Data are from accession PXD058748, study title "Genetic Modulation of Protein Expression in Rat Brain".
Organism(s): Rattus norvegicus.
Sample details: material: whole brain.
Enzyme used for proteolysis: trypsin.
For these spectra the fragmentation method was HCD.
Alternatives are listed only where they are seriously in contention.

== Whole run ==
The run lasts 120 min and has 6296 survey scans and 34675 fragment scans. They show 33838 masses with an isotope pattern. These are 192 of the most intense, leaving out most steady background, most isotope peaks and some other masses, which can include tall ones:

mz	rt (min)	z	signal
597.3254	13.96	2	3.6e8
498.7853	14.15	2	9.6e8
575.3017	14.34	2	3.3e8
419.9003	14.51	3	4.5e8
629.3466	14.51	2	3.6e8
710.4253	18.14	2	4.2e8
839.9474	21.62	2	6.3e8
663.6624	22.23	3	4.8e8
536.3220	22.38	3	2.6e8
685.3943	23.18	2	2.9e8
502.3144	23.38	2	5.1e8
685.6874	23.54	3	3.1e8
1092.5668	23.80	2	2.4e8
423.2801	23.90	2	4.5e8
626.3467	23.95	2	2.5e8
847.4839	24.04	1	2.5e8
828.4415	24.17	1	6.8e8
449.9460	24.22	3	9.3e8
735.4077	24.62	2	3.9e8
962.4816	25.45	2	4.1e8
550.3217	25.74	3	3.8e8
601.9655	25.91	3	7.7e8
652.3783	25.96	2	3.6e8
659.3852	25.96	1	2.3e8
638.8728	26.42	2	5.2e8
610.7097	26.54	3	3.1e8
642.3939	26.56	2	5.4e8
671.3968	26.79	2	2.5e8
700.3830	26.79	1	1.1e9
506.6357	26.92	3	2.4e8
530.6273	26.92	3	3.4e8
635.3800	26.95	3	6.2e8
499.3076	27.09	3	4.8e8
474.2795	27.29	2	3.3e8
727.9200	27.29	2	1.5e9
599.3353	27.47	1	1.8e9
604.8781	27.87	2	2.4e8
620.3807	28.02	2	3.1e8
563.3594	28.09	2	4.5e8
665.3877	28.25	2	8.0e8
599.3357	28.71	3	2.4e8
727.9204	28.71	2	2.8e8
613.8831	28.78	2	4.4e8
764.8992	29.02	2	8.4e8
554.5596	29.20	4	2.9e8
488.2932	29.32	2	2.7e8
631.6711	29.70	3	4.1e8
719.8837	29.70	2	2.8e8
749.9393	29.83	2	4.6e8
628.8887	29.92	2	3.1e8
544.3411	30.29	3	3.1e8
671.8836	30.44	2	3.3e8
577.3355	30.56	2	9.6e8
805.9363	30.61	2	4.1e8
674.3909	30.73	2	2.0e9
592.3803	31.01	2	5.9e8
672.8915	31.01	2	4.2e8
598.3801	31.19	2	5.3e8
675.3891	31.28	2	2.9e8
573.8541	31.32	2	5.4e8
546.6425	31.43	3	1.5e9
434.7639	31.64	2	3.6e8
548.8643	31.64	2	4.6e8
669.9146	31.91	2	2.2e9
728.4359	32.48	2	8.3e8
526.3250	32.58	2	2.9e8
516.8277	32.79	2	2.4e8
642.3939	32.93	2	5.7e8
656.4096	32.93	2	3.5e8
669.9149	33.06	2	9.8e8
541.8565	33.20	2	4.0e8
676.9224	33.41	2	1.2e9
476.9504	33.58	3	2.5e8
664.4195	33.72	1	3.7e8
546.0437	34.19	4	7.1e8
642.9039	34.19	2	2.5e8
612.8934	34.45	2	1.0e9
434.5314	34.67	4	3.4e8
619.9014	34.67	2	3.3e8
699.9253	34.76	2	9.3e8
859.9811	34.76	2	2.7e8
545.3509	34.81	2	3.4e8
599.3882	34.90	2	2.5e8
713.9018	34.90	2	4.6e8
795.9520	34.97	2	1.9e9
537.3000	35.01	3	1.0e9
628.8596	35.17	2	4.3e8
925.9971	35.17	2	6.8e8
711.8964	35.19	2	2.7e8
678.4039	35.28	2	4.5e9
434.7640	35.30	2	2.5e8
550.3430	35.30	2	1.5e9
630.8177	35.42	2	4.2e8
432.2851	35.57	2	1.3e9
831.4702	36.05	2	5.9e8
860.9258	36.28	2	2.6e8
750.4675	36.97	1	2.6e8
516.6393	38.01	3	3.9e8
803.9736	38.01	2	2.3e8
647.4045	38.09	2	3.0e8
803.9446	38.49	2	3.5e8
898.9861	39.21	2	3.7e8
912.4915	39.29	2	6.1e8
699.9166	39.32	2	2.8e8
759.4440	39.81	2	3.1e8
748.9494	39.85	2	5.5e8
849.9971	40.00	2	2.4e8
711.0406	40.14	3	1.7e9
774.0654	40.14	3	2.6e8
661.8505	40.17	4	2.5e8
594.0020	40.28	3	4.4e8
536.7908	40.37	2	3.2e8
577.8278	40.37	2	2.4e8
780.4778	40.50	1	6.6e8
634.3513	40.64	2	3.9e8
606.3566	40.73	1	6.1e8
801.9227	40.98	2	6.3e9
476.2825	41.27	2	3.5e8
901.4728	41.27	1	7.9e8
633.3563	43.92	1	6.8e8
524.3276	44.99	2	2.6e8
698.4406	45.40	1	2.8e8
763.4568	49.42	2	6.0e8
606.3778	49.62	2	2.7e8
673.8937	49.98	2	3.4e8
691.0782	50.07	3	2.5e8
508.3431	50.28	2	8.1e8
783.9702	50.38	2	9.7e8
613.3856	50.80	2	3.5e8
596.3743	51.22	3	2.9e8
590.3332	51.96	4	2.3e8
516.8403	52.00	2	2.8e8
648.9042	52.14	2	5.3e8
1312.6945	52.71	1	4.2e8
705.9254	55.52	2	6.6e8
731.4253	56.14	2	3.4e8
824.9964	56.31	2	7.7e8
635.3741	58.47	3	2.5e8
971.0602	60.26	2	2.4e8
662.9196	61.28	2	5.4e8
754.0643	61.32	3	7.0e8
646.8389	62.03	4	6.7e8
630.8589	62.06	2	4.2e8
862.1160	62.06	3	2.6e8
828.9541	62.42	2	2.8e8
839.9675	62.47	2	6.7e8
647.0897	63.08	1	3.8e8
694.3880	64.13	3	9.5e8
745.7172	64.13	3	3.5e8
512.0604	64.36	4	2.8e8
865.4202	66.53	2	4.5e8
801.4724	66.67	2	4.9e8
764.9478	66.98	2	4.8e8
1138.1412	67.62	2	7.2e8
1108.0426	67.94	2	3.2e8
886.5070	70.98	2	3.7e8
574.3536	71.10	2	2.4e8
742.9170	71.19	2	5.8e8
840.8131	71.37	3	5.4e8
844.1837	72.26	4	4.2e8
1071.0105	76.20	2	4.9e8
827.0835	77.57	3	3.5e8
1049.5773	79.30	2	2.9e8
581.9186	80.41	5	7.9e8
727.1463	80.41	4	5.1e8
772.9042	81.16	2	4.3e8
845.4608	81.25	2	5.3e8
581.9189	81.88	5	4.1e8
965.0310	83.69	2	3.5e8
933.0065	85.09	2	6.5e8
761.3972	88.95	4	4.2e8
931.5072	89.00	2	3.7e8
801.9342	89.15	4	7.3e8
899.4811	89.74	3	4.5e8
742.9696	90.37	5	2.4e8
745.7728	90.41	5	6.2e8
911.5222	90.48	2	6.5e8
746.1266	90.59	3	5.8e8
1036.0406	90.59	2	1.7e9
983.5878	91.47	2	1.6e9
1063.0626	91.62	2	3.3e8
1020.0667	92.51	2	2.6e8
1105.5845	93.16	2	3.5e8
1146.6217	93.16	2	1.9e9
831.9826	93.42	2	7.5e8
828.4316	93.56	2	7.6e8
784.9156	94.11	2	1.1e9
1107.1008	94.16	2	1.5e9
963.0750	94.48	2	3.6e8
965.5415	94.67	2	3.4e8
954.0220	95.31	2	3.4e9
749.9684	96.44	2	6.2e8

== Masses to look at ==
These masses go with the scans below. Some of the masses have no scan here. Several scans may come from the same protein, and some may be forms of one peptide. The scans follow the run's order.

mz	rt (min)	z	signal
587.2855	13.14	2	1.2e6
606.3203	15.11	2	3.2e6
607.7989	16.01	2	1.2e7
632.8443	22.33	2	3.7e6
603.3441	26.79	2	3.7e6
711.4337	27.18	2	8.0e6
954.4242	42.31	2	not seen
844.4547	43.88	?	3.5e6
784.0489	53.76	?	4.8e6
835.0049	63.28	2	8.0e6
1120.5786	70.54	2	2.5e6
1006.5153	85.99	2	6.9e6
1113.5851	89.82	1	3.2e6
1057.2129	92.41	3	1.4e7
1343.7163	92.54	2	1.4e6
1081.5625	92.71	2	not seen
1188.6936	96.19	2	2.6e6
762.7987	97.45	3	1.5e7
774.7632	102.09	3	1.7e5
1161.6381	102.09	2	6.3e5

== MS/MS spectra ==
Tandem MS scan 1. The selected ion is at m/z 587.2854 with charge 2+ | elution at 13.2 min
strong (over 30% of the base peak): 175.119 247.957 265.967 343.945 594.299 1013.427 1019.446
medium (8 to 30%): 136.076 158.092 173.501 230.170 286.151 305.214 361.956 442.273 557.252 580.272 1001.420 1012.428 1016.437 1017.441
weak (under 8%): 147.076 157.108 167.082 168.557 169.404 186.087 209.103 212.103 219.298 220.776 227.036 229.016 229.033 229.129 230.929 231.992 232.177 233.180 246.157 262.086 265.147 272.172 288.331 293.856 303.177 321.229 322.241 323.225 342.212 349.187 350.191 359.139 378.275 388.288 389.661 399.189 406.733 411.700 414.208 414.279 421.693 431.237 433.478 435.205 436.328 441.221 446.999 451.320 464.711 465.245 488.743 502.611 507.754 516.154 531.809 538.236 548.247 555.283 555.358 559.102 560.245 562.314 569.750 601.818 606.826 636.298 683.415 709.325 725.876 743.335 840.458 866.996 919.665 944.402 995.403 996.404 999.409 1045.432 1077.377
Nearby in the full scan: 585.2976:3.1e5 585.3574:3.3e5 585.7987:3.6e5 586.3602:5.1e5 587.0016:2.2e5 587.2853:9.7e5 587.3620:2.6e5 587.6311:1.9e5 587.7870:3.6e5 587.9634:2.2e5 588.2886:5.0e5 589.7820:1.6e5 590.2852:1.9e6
Possible peptides: {"[+304.2071]-C[+57.0215]DYQGAR": "almost certain"}
Protein: Haloacid dehalogenase-like hydrolase domain-containing protein 3 (Hdhd3, A6J7V3)
Peak identities: 175.119: y1+; 246.157: y2+; 303.177: y3+; 431.237: y4+; 594.299: y5+; 709.325: y6+; 465.245: b1+; 580.272: b2+; 743.335: b3+; 157.108: y1-H2O+; 158.092: y1-NH3+; 229.129: y2-NH3+; 286.151: y3-NH3+; 414.208: y4-NH3+; 136.076: immonium Y; 305.214: tag ion

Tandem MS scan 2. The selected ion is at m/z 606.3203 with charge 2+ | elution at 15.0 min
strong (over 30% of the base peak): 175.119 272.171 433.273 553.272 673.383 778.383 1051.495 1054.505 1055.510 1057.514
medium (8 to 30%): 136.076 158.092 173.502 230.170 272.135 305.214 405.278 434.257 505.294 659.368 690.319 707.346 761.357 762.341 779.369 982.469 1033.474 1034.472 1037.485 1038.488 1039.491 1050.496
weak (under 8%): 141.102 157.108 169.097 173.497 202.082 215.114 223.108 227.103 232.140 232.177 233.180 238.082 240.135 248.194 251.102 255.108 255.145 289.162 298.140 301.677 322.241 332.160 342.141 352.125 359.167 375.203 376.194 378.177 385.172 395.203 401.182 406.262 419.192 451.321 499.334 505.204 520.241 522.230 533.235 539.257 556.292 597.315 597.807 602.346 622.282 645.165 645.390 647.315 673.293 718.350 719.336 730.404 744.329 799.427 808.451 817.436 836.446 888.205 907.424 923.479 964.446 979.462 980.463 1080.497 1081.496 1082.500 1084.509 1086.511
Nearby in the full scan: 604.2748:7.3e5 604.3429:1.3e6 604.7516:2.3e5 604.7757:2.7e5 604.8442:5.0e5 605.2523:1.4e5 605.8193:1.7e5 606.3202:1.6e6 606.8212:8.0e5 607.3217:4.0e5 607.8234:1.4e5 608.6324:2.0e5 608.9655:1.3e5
Possible peptides: {"[+304.2071]-EAPAYSNR": "almost certain"}
Protein: SH3 and multiple ankyrin repeat domains protein 2 (Shank2, Q9QX74)
Peak identities: 175.119: y1+; 289.162: y2+; 376.194: y3+; 539.257: y4+; 707.346: y6+; 778.383: y7+; 434.257: b1+; 505.294: b2+; 602.346: b3+; 673.383: b4+; 836.446: b5+; 923.479: b6+; 157.108: y1-H2O+; 158.092: y1-NH3+; 272.135: y2-NH3+; 359.167: y3-NH3+; 522.230: y4-NH3+; 690.319: y6-NH3+; 761.357: y7-NH3+; 406.262: a1+; 645.390: a4+; 808.451: a5+; 597.315: p-H2O++; 597.807: p-NH3++; 240.135: int APA; 332.160: int PAY; 419.192: int PAYS; 533.235: int PAYSN; 136.076: immonium Y; 305.214: tag ion

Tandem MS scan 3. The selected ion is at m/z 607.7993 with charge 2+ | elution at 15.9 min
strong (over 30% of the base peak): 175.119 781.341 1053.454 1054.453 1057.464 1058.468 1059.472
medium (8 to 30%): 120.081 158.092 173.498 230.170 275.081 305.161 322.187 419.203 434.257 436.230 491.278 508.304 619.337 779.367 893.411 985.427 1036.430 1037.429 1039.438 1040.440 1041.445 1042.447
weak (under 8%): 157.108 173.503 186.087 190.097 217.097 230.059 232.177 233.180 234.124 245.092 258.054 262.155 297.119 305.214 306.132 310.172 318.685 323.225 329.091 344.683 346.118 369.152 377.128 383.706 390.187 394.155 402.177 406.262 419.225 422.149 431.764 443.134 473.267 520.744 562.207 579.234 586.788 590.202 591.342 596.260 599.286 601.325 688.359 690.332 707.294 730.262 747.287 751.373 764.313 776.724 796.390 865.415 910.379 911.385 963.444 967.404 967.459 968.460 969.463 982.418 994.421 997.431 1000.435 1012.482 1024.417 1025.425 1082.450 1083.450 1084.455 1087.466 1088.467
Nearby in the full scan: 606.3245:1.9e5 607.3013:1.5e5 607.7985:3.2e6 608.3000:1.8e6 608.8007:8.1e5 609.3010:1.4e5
Possible peptides: {"[+304.2071]-EGQC[+57.0215]NFR": "almost certain"}
Protein: Neural cell adhesion molecule L1 (L1cam, Q05695)
Peak identities: 175.119: y1+; 322.187: y2+; 436.230: y3+; 596.260: y4+; 781.341: y6+; 434.257: b1+; 491.278: b2+; 619.337: b3+; 779.367: b4+; 893.411: b5+; 157.108: y1-H2O+; 158.092: y1-NH3+; 305.161: y2-NH3+; 419.203: y3-NH3+; 579.234: y4-NH3+; 707.294: y5-NH3+; 764.313: y6-NH3+; 473.267: b2-H2O+; 601.325: b3-H2O+; 406.262: a1+; 591.342: a3+; 751.373: a4+; 865.415: a5+; 599.286: p-NH3++; 346.118: int GQC[+57.0215]; 422.149: int C[+57.0215]NF; 120.081: immonium F; 305.214: tag ion

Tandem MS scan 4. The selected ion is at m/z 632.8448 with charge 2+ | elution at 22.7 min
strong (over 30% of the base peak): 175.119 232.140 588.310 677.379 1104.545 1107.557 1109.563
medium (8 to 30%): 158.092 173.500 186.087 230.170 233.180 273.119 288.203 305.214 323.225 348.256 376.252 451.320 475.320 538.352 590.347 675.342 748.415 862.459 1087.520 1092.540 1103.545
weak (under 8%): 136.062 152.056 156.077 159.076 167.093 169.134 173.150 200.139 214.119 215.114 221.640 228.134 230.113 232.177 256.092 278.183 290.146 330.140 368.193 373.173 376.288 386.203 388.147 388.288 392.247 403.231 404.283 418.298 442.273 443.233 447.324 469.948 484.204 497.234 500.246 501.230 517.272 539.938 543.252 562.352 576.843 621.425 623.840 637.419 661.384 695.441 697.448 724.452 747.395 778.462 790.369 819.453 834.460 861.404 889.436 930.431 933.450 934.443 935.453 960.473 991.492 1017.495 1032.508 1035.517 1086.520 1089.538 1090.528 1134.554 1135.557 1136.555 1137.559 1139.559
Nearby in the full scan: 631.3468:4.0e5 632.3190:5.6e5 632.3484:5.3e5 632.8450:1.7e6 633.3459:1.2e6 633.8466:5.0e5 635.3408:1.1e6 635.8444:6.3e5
Possible peptides: {"[+304.2071]-AVSDANLDR": "almost certain"}
Protein: Coiled-coil domain containing 28A (Ccdc28a, A0A8I5ZQU5)
Peak identities: 175.119: y1+; 290.146: y2+; 403.231: y3+; 517.272: y4+; 588.310: y5+; 790.369: y7+; 889.436: y8+; 376.252: b1+; 475.320: b2+; 562.352: b3+; 677.379: b4+; 748.415: b5+; 862.459: b6+; 158.092: y1-NH3+; 273.119: y2-NH3+; 386.203: y3-NH3+; 500.246: y4-NH3+; 348.256: a1+; 447.324: a2+; 834.460: a6+; 623.840: p-H2O++; 373.173: int VSDA; 388.147: int SDAN; 305.214: tag ion

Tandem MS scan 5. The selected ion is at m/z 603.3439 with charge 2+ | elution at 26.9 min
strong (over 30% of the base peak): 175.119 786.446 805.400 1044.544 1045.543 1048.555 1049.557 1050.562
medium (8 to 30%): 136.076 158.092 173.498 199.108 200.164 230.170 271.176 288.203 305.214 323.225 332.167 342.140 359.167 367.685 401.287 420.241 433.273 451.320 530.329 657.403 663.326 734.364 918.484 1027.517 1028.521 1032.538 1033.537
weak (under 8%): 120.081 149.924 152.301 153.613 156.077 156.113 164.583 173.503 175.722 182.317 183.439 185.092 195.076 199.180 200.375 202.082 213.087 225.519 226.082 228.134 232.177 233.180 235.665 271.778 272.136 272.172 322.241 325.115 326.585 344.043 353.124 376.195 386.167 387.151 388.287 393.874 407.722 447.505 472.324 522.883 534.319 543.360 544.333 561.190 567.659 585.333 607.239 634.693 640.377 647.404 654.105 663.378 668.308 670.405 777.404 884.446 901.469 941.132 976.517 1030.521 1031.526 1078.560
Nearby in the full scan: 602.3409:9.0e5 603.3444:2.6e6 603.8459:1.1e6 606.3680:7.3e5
Possible peptides: {"[+304.2071]-DENAALIR": "almost certain"}
Protein: Protein phosphatase 1 regulatory subunit (Ppp1r12c, A0A0G2K4R1)
Peak identities: 175.119: y1+; 288.203: y2+; 401.287: y3+; 472.324: y4+; 543.360: y5+; 657.403: y6+; 786.446: y7+; 420.241: b1+; 663.326: b3+; 734.364: b4+; 805.400: b5+; 918.484: b6+; 158.092: y1-NH3+; 271.176: y2-NH3+; 640.377: y6-NH3+; 777.404: a5+; 386.167: int ENAA; 305.214: tag ion

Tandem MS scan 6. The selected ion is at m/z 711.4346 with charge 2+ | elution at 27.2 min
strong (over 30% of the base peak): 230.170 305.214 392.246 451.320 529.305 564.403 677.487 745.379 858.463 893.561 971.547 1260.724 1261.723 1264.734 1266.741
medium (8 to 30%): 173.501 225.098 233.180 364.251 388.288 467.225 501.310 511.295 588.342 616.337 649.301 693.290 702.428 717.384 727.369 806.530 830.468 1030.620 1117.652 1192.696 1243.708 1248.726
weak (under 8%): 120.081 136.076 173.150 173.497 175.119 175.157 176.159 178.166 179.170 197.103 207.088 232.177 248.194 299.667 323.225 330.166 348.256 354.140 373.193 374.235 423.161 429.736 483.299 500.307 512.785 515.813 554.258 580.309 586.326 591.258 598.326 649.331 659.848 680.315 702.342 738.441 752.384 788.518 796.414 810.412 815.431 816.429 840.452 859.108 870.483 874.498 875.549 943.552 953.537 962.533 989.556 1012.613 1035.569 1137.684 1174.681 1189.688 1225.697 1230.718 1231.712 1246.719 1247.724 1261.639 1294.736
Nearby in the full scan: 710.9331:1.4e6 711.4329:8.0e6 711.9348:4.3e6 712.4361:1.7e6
Possible peptides: {"[+304.2071]-SHSELLK[+304.2071]": "highly likely", "[+304.2071]-SHSELIK[+304.2071]": "less likely"}
Protein: Voltage-dependent calcium channel gamma-3 subunit (Cacng3, Q8VHX0) (or a close relative)
Peak identities (first sequence): 451.320: y1+; 564.403: y2+; 677.487: y3+; 806.530: y4+; 893.561: y5+; 1030.620: y6+; 515.813: y6++; 392.246: b1+; 529.305: b2+; 616.337: b3+; 745.379: b4+; 373.193: b4++; 858.463: b5+; 429.736: b5++; 971.547: b6+; 788.518: y4-H2O+; 875.549: y5-H2O+; 1012.613: y6-H2O+; 511.295: b2-H2O+; 598.326: b3-H2O+; 727.369: b4-H2O+; 840.452: b5-H2O+; 953.537: b6-H2O+; 364.251: a1+; 501.310: a2+; 588.342: a3+; 717.384: a4+; 830.468: a5+; 943.552: a6+; 702.428: p-H2O++; 197.103: int HS-CO; 207.088: int HS-H2O; 225.098: int HS; 330.166: int SEL; 354.140: int HSE; 467.225: int HSEL; 305.214: tag ion

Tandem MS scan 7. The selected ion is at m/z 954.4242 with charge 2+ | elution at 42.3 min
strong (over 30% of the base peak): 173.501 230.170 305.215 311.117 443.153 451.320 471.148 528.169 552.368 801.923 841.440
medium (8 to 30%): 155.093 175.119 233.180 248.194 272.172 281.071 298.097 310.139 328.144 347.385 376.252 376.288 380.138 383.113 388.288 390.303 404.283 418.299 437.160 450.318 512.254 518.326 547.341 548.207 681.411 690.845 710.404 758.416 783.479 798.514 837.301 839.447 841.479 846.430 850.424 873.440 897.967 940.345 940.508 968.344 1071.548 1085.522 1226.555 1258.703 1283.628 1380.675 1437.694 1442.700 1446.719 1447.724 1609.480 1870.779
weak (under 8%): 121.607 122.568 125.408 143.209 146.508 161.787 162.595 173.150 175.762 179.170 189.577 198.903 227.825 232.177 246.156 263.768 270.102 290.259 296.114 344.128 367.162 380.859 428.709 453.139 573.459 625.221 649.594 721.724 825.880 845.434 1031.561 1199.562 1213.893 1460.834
Possible peptides: {"[+42.0106]-MHC[+57.0215]GPPDMVC[+57.0215]ETK[+304.2071]": "almost certain"}
Protein: N-acetylaspartate synthetase (Nat8l, D3ZVU9)
Peak identities: 451.320: y1+; 552.368: y2+; 681.411: y3+; 841.440: y4+; 940.508: y5+; 1071.548: y6+; 1283.628: y8+; 1380.675: y9+; 690.845: y9++; 1437.694: y10+; 311.117: b2+; 471.148: b3+; 528.169: b4+; 625.221: b5+; 837.301: b7+; 968.344: b8+; 453.139: b3-H2O+; 443.153: a3+; 940.345: a8+; 310.139: int PPD; 344.128: int PDM; 367.162: int GPPD; 305.215: tag ion

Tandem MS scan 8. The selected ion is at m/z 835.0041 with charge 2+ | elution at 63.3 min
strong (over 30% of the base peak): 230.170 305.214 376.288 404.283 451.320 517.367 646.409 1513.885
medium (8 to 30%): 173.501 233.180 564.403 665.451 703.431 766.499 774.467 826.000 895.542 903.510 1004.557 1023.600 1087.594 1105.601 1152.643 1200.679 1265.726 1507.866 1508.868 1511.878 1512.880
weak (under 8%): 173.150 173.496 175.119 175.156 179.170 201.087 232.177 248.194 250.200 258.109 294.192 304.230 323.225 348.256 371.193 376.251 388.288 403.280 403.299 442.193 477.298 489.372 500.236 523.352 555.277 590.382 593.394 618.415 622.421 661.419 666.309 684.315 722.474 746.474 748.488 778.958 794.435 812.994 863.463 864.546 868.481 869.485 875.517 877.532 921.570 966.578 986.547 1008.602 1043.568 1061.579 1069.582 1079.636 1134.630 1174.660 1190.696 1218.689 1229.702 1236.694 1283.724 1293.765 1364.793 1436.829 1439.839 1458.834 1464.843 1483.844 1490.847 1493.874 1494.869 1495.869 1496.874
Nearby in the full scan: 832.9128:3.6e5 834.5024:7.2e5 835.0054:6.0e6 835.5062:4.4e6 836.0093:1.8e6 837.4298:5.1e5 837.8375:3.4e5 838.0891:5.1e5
Possible peptides: {"[+304.2071]-VLEGAETTLK[+304.2071]": "almost certain"}
Protein: Haloacid dehalogenase-like hydrolase domain-containing protein 3 (Hdhd3, A6J7V3)
Peak identities: 451.320: y1+; 564.403: y2+; 665.451: y3+; 766.499: y4+; 895.542: y5+; 966.578: y6+; 1023.600: y7+; 1152.643: y8+; 1265.726: y9+; 404.283: b1+; 517.367: b2+; 646.409: b3+; 703.431: b4+; 774.467: b5+; 903.510: b6+; 1004.557: b7+; 1105.601: b8+; 1218.689: b9+; 748.488: y4-H2O+; 877.532: y5-H2O+; 1134.630: y8-H2O+; 986.547: b7-H2O+; 1087.594: b8-H2O+; 1200.679: b9-H2O+; 376.288: a1+; 489.372: a2+; 618.415: a3+; 746.474: a5+; 875.517: a6+; 1190.696: a9+; 826.000: p-H2O++; 201.087: int AE; 258.109: int EGA; 371.193: int LEGA; 305.214: tag ion

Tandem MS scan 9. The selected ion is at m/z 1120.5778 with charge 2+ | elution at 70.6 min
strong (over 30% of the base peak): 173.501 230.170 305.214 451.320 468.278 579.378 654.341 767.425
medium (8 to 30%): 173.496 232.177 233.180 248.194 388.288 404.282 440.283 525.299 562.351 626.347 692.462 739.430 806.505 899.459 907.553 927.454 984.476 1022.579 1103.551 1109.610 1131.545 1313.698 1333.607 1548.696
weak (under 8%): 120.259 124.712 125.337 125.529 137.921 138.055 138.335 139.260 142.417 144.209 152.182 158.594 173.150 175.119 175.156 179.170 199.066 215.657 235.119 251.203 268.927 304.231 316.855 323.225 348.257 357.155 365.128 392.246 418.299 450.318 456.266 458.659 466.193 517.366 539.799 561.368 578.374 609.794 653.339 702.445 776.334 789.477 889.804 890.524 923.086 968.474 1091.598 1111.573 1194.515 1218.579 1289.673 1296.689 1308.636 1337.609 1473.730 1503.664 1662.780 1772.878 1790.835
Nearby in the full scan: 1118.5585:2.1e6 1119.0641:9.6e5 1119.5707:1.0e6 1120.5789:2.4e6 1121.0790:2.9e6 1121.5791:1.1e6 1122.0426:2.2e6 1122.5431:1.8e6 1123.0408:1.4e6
Possible peptides: {"[+304.2071]-YGEIC[+57.0215]GFSDTNLQK[+304.2071]": "almost certain"}
Protein: NLR family member X1 (Nlrx1, Q5FVQ8)
Peak identities: 451.320: y1+; 579.378: y2+; 692.462: y3+; 806.505: y4+; 907.553: y5+; 1022.579: y6+; 1109.610: y7+; 1313.698: y9+; 1473.730: y10+; 1772.878: y13+; 468.278: b1+; 525.299: b2+; 654.341: b3+; 767.425: b4+; 927.454: b5+; 984.476: b6+; 1131.545: b7+; 1218.579: b8+; 1333.607: b9+; 1548.696: b11+; 561.368: y2-H2O+; 562.351: y2-NH3+; 789.477: y4-NH3+; 890.524: y5-NH3+; 1091.598: y7-H2O+; 440.283: a1+; 626.347: a3+; 739.430: a4+; 899.459: a5+; 1103.551: a7+; 1111.573: p-H2O++; 365.128: int C[+57.0215]GF; 305.214: tag ion

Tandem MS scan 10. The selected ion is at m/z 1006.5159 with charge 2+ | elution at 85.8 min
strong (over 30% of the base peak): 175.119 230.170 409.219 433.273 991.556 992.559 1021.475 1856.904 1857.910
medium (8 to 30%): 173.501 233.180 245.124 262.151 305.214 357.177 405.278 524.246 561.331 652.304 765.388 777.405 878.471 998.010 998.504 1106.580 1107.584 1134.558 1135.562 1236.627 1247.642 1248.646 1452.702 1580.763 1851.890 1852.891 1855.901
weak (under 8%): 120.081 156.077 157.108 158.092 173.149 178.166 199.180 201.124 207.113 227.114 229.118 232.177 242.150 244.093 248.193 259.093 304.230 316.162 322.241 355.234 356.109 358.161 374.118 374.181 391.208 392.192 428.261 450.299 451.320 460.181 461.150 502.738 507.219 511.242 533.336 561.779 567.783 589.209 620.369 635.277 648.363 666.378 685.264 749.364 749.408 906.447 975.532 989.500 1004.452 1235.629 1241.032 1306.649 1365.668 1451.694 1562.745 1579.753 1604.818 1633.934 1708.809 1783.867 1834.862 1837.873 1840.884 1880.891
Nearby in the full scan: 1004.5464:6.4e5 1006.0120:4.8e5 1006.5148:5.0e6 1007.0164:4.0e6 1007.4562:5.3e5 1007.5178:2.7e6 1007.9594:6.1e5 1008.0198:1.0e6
Possible peptides: {"[+304.2071]-QQSEEDLLLQDFSR": "almost certain"}
Protein: Translocon-associated protein subunit gamma (Ssr3, Q08013)
Peak identities: 175.119: y1+; 262.151: y2+; 409.219: y3+; 524.246: y4+; 652.304: y5+; 765.388: y6+; 878.471: y7+; 991.556: y8+; 1106.580: y9+; 1235.629: y10+; 1451.694: y12+; 1579.753: y13+; 433.273: b1+; 561.331: b2+; 648.363: b3+; 777.405: b4+; 906.447: b5+; 1021.475: b6+; 1134.558: b7+; 1247.642: b8+; 157.108: y1-H2O+; 158.092: y1-NH3+; 245.124: y2-NH3+; 391.208: y3-H2O+; 392.192: y3-NH3+; 507.219: y4-NH3+; 635.277: y5-NH3+; 1562.745: y13-NH3+; 1004.452: b6-NH3+; 405.278: a1+; 533.336: a2+; 620.369: a3+; 749.408: a4+; 998.010: p-NH3++; 201.124: int DL-CO; 229.118: int DL; 242.150: int LQ; 244.093: int QD; 259.093: int EE; 355.234: int LLQ; 356.109: int EED-H2O; 357.177: int LQD; 358.161: int EDL; 374.118: int EED; 461.150: int SEED; 120.081: immonium F; 305.214: tag ion; 992.559: y8+ isotope; 998.504: p-NH3++ isotope; 1107.584: y9+ isotope; 1135.562: b7+ isotope; 1236.627: y10+ isotope

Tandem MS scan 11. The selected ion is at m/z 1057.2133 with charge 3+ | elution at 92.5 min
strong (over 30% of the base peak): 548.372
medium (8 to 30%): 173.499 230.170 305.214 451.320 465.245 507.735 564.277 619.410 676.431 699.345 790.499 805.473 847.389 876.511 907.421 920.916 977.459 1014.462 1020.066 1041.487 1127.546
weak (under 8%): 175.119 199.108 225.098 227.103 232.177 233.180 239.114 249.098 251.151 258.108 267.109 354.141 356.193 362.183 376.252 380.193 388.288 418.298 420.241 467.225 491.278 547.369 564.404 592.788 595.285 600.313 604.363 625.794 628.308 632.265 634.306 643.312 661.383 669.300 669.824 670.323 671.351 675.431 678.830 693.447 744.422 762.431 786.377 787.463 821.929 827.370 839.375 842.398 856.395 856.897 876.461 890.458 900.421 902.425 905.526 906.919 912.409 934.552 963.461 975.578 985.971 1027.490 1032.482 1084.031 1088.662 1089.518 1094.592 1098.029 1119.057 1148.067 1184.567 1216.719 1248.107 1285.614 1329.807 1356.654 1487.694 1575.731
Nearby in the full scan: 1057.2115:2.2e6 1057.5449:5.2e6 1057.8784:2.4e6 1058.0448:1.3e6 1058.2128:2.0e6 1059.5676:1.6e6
Possible peptides: {"[+304.2071]-C[+57.0215]YASNNLGTAMSHEIQLVAEGAPK[+304.2071]": "almost certain"}
Protein: Neural cell adhesion molecule L1 (L1cam, Q05695)
Peak identities: 451.320: y1+; 548.372: y2+; 619.410: y3+; 676.431: y4+; 805.473: y5+; 876.511: y6+; 975.578: y7+; 1088.662: y8+; 1216.719: y9+; 1329.807: y10+; 465.245: b1+; 628.308: b2+; 699.345: b3+; 786.377: b4+; 900.421: b5+; 1014.462: b6+; 1127.546: b7+; 1184.567: b8+; 1285.614: b9+; 1356.654: b10+; 1487.694: b11+; 856.395: b13++; 920.916: b14++; 977.459: b15++; 1041.487: b16++; 1098.029: b17++; 787.463: y5-H2O+; 847.389: b13-H2O++; 912.409: b14-NH3++; 1032.482: b16-H2O++; 1089.518: b17-NH3++; 600.313: a2+; 671.351: a3+; 225.098: int SH; 239.114: int HE-CO; 249.098: int HE-H2O; 258.108: int AEG; 267.109: int HE; 354.141: int SHE; 362.183: int HEI-H2O; 380.193: int HEI; 467.225: int SHEI; 305.214: tag ion; 856.897: b13++ isotope

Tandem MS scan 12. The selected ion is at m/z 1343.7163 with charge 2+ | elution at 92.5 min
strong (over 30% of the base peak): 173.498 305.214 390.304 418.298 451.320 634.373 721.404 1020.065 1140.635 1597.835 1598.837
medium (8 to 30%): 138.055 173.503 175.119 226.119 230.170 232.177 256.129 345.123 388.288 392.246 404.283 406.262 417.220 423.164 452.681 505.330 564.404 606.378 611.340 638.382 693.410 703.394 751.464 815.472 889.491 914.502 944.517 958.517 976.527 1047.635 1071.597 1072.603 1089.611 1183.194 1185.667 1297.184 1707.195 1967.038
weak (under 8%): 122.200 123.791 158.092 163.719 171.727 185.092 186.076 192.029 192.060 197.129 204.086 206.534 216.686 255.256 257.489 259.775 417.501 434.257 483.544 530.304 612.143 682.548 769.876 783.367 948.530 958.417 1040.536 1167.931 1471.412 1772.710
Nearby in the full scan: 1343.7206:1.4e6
Possible peptides: {"[+304.2071]-LSESPASLPSC[+57.0215]LPVETALINQR": "almost certain"}
Protein: Autophagy related 2A (Atg2a, A0A8I6A310)
Peak identities: 175.119: y1+; 417.220: y3+; 530.304: y4+; 815.472: y7+; 944.517: y8+; 1140.635: y10+; 1597.835: y14+; 418.298: b1+; 505.330: b2+; 634.373: b3+; 721.404: b4+; 889.491: b6+; 976.527: b7+; 1089.611: b8+; 158.092: y1-NH3+; 703.394: b4-H2O+; 958.517: b7-H2O+; 1071.597: b8-H2O+; 390.304: a1+; 606.378: a3+; 693.410: a4+; 948.530: a7+; 256.129: int SPA; 345.123: int PSC[+57.0215]; 611.340: int PVETAL; 305.214: tag ion; 1072.603: b8-H2O+ isotope; 1598.837: y14+ isotope

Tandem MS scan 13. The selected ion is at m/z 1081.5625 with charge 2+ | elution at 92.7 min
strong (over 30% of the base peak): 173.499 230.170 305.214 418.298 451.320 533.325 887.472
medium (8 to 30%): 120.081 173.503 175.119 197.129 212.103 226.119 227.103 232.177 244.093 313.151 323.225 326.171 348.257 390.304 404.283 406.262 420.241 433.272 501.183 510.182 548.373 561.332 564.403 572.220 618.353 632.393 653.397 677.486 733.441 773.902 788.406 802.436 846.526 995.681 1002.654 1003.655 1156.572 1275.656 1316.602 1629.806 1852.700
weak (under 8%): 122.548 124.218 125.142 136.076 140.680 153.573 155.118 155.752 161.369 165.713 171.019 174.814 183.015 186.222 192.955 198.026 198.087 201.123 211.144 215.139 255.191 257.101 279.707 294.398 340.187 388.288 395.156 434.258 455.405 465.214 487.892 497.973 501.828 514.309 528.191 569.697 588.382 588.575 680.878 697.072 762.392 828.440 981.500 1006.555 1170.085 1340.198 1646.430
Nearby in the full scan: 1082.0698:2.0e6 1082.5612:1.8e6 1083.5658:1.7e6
Possible peptides: {"[+304.2071]-LDVTLC[+57.0215]PGDVAGIGWER": "almost certain"}
Protein: HECT domain E3 ubiquitin protein ligase 4 (Hectd4, A0A8I5ZZM0)
Peak identities: 175.119: y1+; 788.406: y7+; 887.472: y8+; 1156.572: y11+; 1316.602: y12+; 1629.806: y15+; 418.298: b1+; 533.325: b2+; 632.393: b3+; 733.441: b4+; 846.526: b5+; 1006.555: b6+; 1275.656: b9+; 390.304: a1+; 305.214: tag ion

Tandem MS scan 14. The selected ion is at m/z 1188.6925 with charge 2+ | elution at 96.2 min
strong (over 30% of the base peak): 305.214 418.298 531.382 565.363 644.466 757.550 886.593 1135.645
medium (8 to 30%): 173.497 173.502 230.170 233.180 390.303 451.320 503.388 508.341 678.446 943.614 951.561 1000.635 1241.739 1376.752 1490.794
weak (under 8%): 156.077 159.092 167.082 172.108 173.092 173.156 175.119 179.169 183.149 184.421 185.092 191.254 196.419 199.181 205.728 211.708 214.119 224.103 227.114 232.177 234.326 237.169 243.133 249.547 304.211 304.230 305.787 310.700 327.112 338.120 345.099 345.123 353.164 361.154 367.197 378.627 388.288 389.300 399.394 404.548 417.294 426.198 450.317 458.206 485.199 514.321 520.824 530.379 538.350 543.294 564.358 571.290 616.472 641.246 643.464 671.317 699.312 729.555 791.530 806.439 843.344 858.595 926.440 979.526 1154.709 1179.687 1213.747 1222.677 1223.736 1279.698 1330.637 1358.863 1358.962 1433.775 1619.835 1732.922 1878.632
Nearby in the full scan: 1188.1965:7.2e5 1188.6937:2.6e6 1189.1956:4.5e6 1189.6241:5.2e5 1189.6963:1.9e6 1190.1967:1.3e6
Possible peptides: {"[+304.2071]-LLLLEGGPGSPSC[+57.0215]LLGGK[+304.2071]": "almost certain"}
Protein: HECT domain E3 ubiquitin protein ligase 4 (Hectd4, A0A8I5ZZM0)
Peak identities: 451.320: y1+; 508.341: y2+; 565.363: y3+; 678.446: y4+; 791.530: y5+; 951.561: y6+; 1135.645: y8+; 1222.677: y9+; 1279.698: y10+; 1376.752: y11+; 1433.775: y12+; 1490.794: y13+; 1619.835: y14+; 1732.922: y15+; 418.298: b1+; 531.382: b2+; 644.466: b3+; 757.550: b4+; 886.593: b5+; 943.614: b6+; 1000.635: b7+; 1154.709: b9+; 1241.739: b10+; 1223.736: b10-H2O+; 390.303: a1+; 503.388: a2+; 616.472: a3+; 729.555: a4+; 858.595: a5+; 1213.747: a10+; 1179.687: p-H2O++; 167.082: int SP-H2O; 185.092: int SP; 243.133: int LE; 327.112: int PSC[+57.0215]-H2O; 345.123: int PSC[+57.0215]; 361.154: int SC[+57.0215]L; 426.198: int PGSPS; 458.206: int PSC[+57.0215]L; 571.290: int PSC[+57.0215]LL; 305.214: tag ion

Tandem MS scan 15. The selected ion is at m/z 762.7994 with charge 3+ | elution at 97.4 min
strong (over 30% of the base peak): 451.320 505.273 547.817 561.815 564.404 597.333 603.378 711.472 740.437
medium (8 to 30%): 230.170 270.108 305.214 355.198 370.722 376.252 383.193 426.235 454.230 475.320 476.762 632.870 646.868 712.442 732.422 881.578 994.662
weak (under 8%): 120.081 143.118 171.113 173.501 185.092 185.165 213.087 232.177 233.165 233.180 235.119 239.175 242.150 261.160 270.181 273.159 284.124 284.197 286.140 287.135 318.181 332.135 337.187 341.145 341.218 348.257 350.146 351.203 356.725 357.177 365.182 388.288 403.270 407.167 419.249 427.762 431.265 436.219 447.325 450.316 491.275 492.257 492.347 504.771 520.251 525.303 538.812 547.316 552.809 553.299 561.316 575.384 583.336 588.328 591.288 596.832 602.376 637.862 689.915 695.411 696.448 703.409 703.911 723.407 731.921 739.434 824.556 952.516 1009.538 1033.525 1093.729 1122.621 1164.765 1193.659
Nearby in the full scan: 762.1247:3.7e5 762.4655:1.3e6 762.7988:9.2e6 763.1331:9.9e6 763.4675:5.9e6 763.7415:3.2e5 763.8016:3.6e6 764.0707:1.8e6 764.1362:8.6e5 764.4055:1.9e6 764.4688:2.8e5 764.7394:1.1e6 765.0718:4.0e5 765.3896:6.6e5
Possible peptides: {"[+304.2071]-AVQHPDGLAVLGIFLK[+304.2071]": "almost certain"}
Protein: Carbonic anhydrase 2 (Ca2, P27139)
Peak identities: 451.320: y1+; 564.404: y2+; 711.472: y3+; 824.556: y4+; 881.578: y5+; 994.662: y6+; 1093.729: y7+; 1164.765: y8+; 376.252: b1+; 475.320: b2+; 603.378: b3+; 740.437: b4+; 370.722: b4++; 419.249: b5++; 952.516: b6+; 476.762: b6++; 1009.538: b7+; 505.273: b7++; 1122.621: b8+; 561.815: b8++; 1193.659: b9+; 597.333: b9++; 646.868: b10++; 703.409: b11++; 731.921: b12++; 723.407: b4-NH3+; 552.809: b8-H2O++; 553.299: b8-NH3++; 588.328: b9-H2O++; 637.862: b10-H2O++; 348.257: a1+; 447.325: a2+; 575.384: a3+; 712.442: a4+; 143.118: int GL-CO; 171.113: int GL; 185.092: int PD-CO; 213.087: int PD; 233.165: int IF-CO; 235.119: int HP; 242.150: int GLA; 261.160: int IF; 270.108: int PDG; 270.181: int VLG; 284.197: int LAV; 286.140: int DGL; 318.181: int GIF; 341.218: int GLAV; 350.146: int HPD; 357.177: int DGLA; 383.193: int PDGL; 407.167: int HPDG; 431.265: int LGIF; 454.230: int PDGLA; 120.081: immonium F; 305.214: tag ion; 703.911: b11++ isotope; 732.422: b12++ isotope

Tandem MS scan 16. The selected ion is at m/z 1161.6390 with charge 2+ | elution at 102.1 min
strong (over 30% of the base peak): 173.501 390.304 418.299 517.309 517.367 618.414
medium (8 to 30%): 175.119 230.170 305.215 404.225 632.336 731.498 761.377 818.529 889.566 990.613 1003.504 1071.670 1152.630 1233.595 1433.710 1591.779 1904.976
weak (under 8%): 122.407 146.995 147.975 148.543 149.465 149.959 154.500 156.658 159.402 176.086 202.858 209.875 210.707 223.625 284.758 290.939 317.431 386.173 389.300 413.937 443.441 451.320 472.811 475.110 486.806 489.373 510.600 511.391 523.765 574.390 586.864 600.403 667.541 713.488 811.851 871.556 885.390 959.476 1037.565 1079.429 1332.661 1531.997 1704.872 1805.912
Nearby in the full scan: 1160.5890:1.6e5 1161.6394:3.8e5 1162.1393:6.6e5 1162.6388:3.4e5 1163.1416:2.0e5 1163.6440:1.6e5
Possible peptides: {"[+304.2071]-LVTLSATVTELEEDLGTAR": "almost certain"}
Protein: PTPRF interacting protein alpha 4 (Ppfia4, A0A8I5ZQL8)
Peak identities: 175.119: y1+; 404.225: y4+; 517.309: y5+; 632.336: y6+; 761.377: y7+; 1003.504: y9+; 1233.595: y11+; 1332.661: y12+; 1433.710: y13+; 1591.779: y15+; 1704.872: y16+; 1805.912: y17+; 1904.976: y18+; 418.299: b1+; 517.367: b2+; 618.414: b3+; 731.498: b4+; 818.529: b5+; 889.566: b6+; 990.613: b7+; 600.403: b3-H2O+; 713.488: b4-H2O+; 871.556: b6-H2O+; 1071.670: b8-H2O+; 390.304: a1+; 489.373: a2+; 1152.630: p-H2O++; 305.215: tag ion

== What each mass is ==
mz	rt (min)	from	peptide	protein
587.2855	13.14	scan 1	[+304.2071]-C[+57.0215]DYQGAR	Hdhd3
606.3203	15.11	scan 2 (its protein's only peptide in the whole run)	[+304.2071]-EAPAYSNR	Shank2 (rests on one peptide)
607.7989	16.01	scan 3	[+304.2071]-EGQC[+57.0215]NFR	L1cam
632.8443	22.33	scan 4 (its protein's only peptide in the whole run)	[+304.2071]-AVSDANLDR	Ccdc28a (rests on one peptide)
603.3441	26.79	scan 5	[+304.2071]-DENAALIR	Ppp1r12c
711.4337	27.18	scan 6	[+304.2071]-SHSELLK[+304.2071]	Cacng3 (or a close relative)
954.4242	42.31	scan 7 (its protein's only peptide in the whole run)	[+42.0106]-MHC[+57.0215]GPPDMVC[+57.0215]ETK[+304.2071]	Nat8l (rests on one peptide)
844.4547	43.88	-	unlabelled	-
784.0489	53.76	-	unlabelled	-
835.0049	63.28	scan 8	[+304.2071]-VLEGAETTLK[+304.2071]	Hdhd3
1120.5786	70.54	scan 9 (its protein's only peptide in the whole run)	[+304.2071]-YGEIC[+57.0215]GFSDTNLQK[+304.2071]	Nlrx1 (rests on one peptide)
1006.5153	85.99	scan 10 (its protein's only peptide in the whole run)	[+304.2071]-QQSEEDLLLQDFSR	Ssr3 (rests on one peptide)
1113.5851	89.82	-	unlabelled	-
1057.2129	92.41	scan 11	[+304.2071]-C[+57.0215]YASNNLGTAMSHEIQLVAEGAPK[+304.2071]	L1cam
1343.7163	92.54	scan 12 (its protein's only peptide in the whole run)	[+304.2071]-LSESPASLPSC[+57.0215]LPVETALINQR	Atg2a (rests on one peptide)
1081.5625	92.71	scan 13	[+304.2071]-LDVTLC[+57.0215]PGDVAGIGWER	Hectd4
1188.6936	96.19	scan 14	[+304.2071]-LLLLEGGPGSPSC[+57.0215]LLGGK[+304.2071]	Hectd4
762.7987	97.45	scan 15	[+304.2071]-AVQHPDGLAVLGIFLK[+304.2071]	Ca2
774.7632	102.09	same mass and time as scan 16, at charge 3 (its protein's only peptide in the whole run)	[+304.2071]-LVTLSATVTELEEDLGTAR	Ppfia4 (rests on one peptide)
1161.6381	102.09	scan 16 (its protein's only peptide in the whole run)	[+304.2071]-LVTLSATVTELEEDLGTAR	Ppfia4 (rests on one peptide)

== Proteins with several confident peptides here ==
- Scans 1 and 8: 2 peptides of Haloacid dehalogenase-like hydrolase domain-containing protein 3 (Hdhd3, A6J7V3). These scans cover residues 113-122 and 196-202 of its 251 residues.
- Scans 3 and 11: 2 peptides of Neural cell adhesion molecule L1 (L1cam, Q05695). These scans cover residues 113-136 and 1039-1045 of its 1259 residues.
- Scans 13 and 14: 2 peptides of HECT domain E3 ubiquitin protein ligase 4 (Hectd4, A0A8I5ZZM0). These scans cover residues 347-364 and 2571-2587 of its 4506 residues.